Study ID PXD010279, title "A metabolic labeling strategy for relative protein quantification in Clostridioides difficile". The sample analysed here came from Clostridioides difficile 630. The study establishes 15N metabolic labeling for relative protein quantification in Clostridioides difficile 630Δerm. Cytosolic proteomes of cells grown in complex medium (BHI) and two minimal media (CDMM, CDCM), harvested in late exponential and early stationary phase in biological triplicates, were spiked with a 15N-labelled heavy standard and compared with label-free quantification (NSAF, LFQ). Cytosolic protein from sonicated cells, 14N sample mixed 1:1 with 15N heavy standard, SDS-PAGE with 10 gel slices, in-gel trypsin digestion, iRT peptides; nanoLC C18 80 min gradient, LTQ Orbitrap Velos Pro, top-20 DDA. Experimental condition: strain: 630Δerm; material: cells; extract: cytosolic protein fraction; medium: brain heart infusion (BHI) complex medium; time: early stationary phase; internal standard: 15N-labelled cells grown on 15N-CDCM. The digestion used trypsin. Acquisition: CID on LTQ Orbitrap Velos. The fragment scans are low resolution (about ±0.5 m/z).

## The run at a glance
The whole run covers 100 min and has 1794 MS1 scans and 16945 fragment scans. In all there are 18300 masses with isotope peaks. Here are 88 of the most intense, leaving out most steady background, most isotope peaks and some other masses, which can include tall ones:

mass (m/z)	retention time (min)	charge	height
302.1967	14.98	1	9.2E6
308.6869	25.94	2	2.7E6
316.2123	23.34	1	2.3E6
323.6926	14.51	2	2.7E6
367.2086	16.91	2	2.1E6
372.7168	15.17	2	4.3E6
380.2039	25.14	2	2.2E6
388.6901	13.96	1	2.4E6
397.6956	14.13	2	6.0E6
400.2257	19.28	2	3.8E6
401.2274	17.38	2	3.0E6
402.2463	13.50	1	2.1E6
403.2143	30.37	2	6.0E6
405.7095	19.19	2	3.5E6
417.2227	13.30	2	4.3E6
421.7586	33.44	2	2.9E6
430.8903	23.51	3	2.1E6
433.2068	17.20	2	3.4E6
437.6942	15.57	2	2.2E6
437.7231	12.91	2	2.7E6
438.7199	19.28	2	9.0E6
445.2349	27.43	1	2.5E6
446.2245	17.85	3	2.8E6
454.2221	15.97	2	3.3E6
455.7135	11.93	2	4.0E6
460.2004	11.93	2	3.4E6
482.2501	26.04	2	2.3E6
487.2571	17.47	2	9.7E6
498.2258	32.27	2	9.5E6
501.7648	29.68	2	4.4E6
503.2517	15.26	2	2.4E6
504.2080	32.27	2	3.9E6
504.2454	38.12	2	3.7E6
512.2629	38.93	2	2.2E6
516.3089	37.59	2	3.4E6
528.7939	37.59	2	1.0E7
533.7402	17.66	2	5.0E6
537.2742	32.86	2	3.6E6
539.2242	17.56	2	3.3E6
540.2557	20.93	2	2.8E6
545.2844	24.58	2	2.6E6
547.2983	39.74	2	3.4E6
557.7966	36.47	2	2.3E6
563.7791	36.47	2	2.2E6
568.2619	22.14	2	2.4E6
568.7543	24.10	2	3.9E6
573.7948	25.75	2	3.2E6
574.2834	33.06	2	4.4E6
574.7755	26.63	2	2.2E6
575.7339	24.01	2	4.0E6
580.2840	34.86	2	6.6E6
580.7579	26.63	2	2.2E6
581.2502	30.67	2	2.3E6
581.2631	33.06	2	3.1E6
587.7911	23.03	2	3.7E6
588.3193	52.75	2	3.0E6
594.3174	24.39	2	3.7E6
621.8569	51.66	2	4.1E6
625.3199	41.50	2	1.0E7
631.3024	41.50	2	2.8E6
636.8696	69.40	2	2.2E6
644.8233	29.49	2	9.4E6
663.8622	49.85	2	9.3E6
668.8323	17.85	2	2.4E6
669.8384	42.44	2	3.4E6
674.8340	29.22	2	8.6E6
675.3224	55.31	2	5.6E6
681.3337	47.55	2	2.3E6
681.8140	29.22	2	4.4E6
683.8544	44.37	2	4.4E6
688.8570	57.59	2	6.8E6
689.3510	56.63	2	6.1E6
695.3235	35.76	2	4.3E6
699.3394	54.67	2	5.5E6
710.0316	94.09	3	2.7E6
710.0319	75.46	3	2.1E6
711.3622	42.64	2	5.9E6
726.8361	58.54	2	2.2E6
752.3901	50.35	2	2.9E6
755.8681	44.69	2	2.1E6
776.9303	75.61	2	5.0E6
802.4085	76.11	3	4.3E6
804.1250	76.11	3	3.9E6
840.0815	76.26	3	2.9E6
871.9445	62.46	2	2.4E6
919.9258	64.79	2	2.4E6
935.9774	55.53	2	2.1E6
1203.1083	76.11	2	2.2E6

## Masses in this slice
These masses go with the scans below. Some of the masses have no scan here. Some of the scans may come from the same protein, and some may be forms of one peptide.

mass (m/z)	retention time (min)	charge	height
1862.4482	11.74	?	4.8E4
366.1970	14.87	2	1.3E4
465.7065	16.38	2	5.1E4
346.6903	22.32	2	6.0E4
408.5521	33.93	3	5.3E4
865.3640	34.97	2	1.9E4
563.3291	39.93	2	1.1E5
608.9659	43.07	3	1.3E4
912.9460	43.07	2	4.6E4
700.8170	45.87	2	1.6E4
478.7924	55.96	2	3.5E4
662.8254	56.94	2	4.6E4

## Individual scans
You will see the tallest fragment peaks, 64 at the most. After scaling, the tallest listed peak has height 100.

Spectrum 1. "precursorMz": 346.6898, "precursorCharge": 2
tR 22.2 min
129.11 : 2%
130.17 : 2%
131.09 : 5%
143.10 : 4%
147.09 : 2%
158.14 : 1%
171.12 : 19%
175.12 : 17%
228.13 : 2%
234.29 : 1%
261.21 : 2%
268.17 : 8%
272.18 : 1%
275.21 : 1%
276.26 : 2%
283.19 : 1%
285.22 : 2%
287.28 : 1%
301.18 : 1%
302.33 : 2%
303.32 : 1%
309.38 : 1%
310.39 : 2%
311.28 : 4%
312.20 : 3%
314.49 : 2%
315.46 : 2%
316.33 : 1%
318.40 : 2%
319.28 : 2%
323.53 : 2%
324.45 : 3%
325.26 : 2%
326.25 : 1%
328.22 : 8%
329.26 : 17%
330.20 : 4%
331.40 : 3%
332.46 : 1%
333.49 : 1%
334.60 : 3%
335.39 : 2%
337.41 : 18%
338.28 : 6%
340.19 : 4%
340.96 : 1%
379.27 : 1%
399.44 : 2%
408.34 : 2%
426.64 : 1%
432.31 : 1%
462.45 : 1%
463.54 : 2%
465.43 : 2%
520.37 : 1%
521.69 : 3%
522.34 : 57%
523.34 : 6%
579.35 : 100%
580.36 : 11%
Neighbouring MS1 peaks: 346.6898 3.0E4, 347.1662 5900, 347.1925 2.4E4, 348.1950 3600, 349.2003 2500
Candidate: IGGGFGGK
Est. probability: 0.99
From: Xanthine dehydrogenase subunit XdhD,molybdopterin-binding (XdhD, Q188G6)
Assignments: 129.11 -> y1-H2O; 143.10 -> a2; 171.12 -> b2; 261.21 -> y3; 337.41 -> prec-H2O(2+); 465.43 -> y5; 522.34 -> y6; 523.34 -> y6 13C; 579.35 -> y7; 580.36 -> y7 13C

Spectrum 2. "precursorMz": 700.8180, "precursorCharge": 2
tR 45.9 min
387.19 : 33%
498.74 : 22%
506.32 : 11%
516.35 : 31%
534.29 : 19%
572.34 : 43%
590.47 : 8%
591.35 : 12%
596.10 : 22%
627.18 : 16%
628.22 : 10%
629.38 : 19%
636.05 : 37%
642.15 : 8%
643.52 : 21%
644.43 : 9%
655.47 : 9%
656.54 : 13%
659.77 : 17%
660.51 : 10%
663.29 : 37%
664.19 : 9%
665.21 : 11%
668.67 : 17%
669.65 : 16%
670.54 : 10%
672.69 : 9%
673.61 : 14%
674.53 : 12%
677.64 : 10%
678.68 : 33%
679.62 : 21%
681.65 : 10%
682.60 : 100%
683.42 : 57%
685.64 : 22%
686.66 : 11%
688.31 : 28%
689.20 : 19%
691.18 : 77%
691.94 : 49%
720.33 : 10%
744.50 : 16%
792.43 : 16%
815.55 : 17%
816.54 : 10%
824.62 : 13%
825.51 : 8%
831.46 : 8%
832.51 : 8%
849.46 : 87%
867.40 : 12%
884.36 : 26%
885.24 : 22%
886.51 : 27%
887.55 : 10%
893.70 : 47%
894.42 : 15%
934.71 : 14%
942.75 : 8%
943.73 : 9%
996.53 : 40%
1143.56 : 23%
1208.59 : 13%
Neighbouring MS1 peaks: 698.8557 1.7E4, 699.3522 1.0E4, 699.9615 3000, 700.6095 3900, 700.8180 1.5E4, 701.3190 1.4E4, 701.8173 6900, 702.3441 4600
Candidate: EQFFGEM[+15.9949]GGNLR
Est. probability: 0.99
From: Diguanylate kinase signaling protein (CD630_14210, Q18BU3)
Assignments: 387.19 -> b3-H2O; 498.74 -> y9(2+); 516.35 -> y5; 534.29 -> b4-H2O; 572.34 -> y10(2+); 591.35 -> b5-H2O; 663.29 -> y6; 664.19 -> y6 13C; 720.33 -> b6-H2O; 792.43 -> y7; 831.46 -> y8-H2O; 849.46 -> y8; 867.40 -> b7-H2O; 996.53 -> y9; 1143.56 -> y10; 1208.59 -> b11-H2O

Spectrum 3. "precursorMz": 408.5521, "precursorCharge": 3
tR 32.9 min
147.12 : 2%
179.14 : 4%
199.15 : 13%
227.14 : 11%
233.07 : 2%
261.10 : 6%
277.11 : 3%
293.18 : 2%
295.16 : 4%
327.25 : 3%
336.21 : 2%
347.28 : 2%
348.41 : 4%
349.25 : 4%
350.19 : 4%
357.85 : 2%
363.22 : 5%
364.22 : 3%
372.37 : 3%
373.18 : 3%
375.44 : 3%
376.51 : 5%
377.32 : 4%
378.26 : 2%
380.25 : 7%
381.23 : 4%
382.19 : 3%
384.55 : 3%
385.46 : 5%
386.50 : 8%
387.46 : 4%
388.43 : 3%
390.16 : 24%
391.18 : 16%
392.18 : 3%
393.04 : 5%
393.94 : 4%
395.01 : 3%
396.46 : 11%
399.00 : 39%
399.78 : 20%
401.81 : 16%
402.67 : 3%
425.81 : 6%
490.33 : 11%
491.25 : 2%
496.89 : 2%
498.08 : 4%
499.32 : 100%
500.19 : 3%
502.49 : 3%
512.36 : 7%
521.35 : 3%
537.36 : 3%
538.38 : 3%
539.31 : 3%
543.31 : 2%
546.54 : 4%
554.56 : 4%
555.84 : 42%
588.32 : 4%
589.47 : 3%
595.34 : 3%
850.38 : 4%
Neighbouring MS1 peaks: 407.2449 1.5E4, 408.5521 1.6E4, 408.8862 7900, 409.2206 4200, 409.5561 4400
Candidate: LIVDM[+15.9949]DFINK
Est. probability: 0.70
From: Membrane protein (CD630_14610, Q18BY1), if the peptide is right
Assignments: 147.12 -> y1; 199.15 -> a2; 227.14 -> b2; 490.33 -> y8-H2O(2+); 499.32 -> y8(2+); 521.35 -> y4; 555.84 -> y9(2+); 588.32 -> b5; 850.38 -> b7

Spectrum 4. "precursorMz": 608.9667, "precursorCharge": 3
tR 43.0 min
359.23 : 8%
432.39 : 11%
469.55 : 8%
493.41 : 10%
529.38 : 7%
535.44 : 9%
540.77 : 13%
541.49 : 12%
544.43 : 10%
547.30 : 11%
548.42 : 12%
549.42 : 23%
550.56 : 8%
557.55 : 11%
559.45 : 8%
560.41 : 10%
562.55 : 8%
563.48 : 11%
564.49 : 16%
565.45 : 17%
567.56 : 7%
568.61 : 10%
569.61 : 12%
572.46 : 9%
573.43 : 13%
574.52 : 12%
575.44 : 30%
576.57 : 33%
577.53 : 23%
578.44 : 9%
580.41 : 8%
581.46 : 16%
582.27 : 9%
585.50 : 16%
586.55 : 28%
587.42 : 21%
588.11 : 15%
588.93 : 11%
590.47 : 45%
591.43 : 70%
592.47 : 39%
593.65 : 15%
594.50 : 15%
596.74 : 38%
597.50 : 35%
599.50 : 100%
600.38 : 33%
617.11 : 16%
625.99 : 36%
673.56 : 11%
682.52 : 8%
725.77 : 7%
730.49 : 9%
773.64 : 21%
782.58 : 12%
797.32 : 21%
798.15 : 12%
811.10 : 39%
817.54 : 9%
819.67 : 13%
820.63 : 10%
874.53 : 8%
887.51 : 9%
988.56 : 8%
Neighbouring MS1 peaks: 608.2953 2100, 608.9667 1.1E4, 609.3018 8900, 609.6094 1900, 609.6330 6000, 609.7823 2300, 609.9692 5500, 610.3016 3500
Candidate: SVGM[+15.9949]AITM[+15.9949]QGSGIQGLDK
Est. probability: 0.99
From: Xanthine dehydrogenase subunit XdhD,molybdopterin-binding (XdhD, Q188G6)
Assignments: 432.39 -> y4; 548.42 -> b11(2+); 560.41 -> y5; 575.44 -> y11(2+) or b6; 576.57 -> b12(2+); 625.99 -> y12(2+); 673.56 -> y6 or y13-H2O(2+); 682.52 -> y13(2+); 725.77 -> b15(2+); 730.49 -> y7; 782.58 -> b16(2+) or y15-H2O(2+); 817.54 -> y8; 874.53 -> y9

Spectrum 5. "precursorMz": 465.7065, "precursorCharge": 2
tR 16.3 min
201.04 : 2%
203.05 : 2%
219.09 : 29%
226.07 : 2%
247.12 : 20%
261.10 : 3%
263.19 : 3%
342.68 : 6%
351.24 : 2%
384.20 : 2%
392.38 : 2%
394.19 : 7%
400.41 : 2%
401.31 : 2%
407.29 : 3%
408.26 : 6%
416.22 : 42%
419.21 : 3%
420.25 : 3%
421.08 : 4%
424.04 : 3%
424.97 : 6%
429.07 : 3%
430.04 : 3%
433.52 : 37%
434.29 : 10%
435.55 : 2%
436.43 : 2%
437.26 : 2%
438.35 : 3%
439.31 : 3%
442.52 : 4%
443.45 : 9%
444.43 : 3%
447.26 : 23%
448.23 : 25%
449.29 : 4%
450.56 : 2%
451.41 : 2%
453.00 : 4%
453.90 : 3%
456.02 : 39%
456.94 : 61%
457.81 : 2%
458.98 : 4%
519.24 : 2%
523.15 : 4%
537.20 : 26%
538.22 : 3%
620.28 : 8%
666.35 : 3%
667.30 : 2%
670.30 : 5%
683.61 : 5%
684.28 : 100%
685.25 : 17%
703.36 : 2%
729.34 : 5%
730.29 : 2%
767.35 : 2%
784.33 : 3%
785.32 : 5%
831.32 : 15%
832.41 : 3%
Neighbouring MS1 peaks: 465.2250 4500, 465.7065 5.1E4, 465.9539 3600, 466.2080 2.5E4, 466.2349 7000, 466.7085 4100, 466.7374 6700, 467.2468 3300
Candidate: VFM[+15.9949]EM[+15.9949]NK
Est. probability: 0.99
From: Xanthine dehydrogenase subunit XdhD,molybdopterin-binding (XdhD, Q188G6)
Assignments: 219.09 -> a2; 247.12 -> b2; 261.10 -> y2; 342.68 -> y5(2+); 394.19 -> b3; 408.26 -> y3; 416.22 -> y6(2+); 456.94 -> prec-H2O(2+); 519.24 -> y4-H2O; 523.15 -> b4; 537.20 -> y4; 538.22 -> y4 13C; 666.35 -> y5-H2O; 670.30 -> b5; 684.28 -> y5; 685.25 -> y5 13C; 767.35 -> b6-NH3; 784.33 -> b6; 831.32 -> y6; 832.41 -> y6 13C

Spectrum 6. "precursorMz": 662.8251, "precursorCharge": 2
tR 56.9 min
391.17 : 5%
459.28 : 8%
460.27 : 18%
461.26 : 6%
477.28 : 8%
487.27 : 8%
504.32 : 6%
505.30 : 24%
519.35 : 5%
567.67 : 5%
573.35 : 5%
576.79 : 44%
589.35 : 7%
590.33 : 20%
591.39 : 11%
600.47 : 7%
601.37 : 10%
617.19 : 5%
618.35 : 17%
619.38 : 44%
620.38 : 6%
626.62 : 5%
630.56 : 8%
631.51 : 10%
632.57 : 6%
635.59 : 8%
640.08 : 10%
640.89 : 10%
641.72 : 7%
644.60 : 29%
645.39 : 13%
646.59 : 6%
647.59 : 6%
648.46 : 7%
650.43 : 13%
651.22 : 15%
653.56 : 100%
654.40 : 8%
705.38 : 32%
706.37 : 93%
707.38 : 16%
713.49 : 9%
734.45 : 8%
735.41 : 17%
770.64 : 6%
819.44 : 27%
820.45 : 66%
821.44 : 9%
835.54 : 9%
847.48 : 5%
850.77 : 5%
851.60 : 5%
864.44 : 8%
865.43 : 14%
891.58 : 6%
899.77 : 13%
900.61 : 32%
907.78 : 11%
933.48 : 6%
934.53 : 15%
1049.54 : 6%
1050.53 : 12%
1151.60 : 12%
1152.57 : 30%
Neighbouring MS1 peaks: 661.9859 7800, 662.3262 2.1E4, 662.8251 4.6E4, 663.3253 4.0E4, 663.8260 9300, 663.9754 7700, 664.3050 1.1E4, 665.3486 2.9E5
Candidate: no reliable match

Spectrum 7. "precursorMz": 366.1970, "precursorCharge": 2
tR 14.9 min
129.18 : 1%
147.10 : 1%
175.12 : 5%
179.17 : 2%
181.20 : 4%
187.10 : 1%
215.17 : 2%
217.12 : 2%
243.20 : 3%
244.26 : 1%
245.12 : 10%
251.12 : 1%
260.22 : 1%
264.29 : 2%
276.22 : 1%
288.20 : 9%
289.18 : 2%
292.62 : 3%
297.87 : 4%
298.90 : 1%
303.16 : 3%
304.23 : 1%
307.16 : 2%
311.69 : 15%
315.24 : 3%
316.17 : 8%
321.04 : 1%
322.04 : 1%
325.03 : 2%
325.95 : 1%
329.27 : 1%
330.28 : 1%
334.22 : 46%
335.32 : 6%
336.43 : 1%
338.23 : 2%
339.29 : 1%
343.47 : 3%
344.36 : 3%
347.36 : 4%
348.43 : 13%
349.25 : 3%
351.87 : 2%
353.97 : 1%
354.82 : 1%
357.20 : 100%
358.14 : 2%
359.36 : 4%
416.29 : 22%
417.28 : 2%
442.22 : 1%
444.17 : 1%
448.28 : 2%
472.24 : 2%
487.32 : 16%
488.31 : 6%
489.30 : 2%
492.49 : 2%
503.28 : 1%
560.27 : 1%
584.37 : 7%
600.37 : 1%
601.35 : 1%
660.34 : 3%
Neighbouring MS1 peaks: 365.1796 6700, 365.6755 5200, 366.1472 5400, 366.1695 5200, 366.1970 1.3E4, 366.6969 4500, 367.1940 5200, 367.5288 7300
Candidate: M[+15.9949]PAGALR
Est. probability: 0.99
From: Xanthine dehydrogenase subunit XdhD,molybdopterin-binding (XdhD, Q188G6)
Assignments: 175.12 -> y1; 245.12 -> b2; 288.20 -> y2 or a3; 316.17 -> b3; 357.20 -> prec-H2O(2+); 359.36 -> y3; 416.29 -> y4; 417.28 -> y4 13C; 487.32 -> y5; 488.31 -> y5 13C; 584.37 -> y6

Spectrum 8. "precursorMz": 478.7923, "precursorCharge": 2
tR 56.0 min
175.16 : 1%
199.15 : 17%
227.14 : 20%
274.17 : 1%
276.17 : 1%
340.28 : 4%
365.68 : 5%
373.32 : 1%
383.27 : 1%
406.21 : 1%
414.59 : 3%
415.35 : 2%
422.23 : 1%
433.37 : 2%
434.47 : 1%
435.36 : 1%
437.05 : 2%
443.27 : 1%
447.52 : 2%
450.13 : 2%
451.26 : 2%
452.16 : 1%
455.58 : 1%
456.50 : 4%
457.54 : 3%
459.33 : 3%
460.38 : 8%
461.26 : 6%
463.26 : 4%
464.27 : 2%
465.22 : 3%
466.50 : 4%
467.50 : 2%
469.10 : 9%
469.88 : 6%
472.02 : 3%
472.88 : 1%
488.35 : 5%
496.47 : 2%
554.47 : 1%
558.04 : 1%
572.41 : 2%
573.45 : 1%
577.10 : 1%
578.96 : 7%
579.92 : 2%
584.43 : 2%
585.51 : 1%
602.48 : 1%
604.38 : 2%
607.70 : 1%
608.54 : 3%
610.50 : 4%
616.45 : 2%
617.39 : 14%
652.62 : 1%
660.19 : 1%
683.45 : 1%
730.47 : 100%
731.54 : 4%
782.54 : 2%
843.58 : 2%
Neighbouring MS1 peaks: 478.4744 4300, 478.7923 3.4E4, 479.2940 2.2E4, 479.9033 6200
Candidate: LILEDVVR
Est. probability: 0.99
From: Xanthine dehydrogenase subunit XdhD,molybdopterin-binding (XdhD, Q188G6)
Assignments: 199.15 -> a2; 227.14 -> b2; 340.28 -> b3; 365.68 -> y6(2+); 451.26 -> b4-H2O; 488.35 -> y4; 617.39 -> y5; 730.47 -> y6; 731.54 -> y6 13C; 782.54 -> b7

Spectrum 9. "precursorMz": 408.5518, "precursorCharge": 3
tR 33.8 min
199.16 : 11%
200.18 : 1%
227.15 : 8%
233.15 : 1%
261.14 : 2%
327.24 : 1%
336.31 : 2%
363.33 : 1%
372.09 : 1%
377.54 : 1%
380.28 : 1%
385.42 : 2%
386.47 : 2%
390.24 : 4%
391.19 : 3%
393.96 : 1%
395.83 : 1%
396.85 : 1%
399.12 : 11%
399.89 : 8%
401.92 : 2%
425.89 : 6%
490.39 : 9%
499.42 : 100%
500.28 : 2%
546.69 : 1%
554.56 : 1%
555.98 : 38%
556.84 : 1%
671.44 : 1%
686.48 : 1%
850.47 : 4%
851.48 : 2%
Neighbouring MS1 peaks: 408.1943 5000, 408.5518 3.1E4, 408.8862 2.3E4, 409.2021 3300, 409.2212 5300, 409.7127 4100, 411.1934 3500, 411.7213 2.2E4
Candidate: LIVDM[+15.9949]DFINK
Est. probability: 0.30
From: Membrane protein (CD630_14610, Q18BY1), if the peptide is right
Assignments: 199.16 -> a2; 227.15 -> b2; 261.14 -> y2; 425.89 -> b7(2+); 490.39 -> y8-H2O(2+); 499.42 -> y8(2+); 555.98 -> y9(2+); 850.47 -> b7; 851.48 -> b7 13C

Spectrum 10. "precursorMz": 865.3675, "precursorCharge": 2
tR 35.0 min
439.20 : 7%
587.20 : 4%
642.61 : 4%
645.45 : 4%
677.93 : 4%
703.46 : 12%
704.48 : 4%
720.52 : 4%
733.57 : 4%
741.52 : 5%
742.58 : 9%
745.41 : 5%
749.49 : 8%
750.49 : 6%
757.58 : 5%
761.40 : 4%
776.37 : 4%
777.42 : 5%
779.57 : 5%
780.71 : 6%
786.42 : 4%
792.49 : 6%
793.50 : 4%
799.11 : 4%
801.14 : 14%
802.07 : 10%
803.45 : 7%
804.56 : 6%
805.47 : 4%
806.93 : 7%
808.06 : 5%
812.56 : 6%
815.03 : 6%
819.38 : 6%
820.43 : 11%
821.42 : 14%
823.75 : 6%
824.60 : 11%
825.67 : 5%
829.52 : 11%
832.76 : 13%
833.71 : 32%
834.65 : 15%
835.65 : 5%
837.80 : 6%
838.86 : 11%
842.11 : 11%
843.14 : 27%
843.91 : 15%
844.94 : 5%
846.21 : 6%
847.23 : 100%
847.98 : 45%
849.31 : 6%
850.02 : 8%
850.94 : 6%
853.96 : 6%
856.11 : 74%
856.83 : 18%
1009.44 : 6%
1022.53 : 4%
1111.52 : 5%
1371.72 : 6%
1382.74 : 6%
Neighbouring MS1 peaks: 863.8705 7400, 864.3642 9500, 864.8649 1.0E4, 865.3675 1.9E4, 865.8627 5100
Candidate: no confident match

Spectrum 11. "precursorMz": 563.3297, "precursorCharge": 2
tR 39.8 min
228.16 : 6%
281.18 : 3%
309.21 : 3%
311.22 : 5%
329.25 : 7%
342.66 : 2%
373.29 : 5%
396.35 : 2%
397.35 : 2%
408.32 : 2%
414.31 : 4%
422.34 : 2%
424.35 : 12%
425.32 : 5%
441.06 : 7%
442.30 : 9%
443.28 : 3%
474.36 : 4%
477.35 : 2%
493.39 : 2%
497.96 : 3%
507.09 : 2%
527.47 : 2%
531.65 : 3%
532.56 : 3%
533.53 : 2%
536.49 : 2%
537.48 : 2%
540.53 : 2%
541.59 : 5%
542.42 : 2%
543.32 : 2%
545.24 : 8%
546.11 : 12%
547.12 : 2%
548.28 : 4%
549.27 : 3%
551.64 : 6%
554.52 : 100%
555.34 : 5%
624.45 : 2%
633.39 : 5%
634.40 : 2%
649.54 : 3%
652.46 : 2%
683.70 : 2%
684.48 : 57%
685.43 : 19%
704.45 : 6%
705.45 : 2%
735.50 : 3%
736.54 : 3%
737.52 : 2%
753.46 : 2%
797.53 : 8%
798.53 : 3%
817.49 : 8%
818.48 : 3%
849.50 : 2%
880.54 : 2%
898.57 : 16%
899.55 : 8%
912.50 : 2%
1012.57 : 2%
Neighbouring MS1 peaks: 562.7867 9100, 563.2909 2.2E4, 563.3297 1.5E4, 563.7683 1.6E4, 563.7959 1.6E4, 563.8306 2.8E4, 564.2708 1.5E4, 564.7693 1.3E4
Candidate: INTLPITPEK
Est. probability: 0.99
From: Xanthine dehydrogenase subunit XdhD,molybdopterin-binding (XdhD, Q188G6)
Assignments: 228.16 -> b2; 311.22 -> b3-H2O; 329.25 -> b3; 373.29 -> y3; 414.31 -> a4; 424.35 -> b4-H2O; 442.30 -> b4; 443.28 -> b4 13C; 474.36 -> y4; 554.52 -> prec-H2O(2+); 652.46 -> b6; 684.48 -> y6; 685.43 -> y6 13C; 735.50 -> b7-H2O; 736.54 -> b7-NH3; 753.46 -> b7; 797.53 -> y7; 798.53 -> y7 13C; 880.54 -> y8-H2O; 898.57 -> y8; 899.55 -> y8 13C

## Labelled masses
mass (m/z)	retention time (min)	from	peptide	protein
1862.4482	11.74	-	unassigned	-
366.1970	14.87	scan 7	M[+15.9949]PAGALR	XdhD
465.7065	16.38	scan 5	VFM[+15.9949]EM[+15.9949]NK	XdhD
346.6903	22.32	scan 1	IGGGFGGK	XdhD
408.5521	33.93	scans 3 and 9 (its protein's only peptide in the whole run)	LIVDM[+15.9949]DFINK (uncertain)	Membrane protein (Q18BY1), if the peptide is right (rests on one peptide)
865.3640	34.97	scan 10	unassigned	-
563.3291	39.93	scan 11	INTLPITPEK	XdhD
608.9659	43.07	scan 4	SVGM[+15.9949]AITM[+15.9949]QGSGIQGLDK	XdhD
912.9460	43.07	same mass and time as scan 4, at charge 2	SVGM[+15.9949]AITM[+15.9949]QGSGIQGLDK	XdhD
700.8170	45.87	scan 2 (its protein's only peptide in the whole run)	EQFFGEM[+15.9949]GGNLR	Diguanylate kinase signaling protein (Q18BU3) (rests on one peptide)
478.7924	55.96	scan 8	LILEDVVR	XdhD
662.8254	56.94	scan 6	unassigned	-

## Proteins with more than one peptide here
- Scans 1, 4, 5, 7, 8 and 11: 6 peptides of Xanthine dehydrogenase subunit XdhD,molybdopterin-binding (XdhD, Q188G6). These scans cover residues 91-98, 249-256, 360-366, 448-465 and 738-754 of its 754 residues.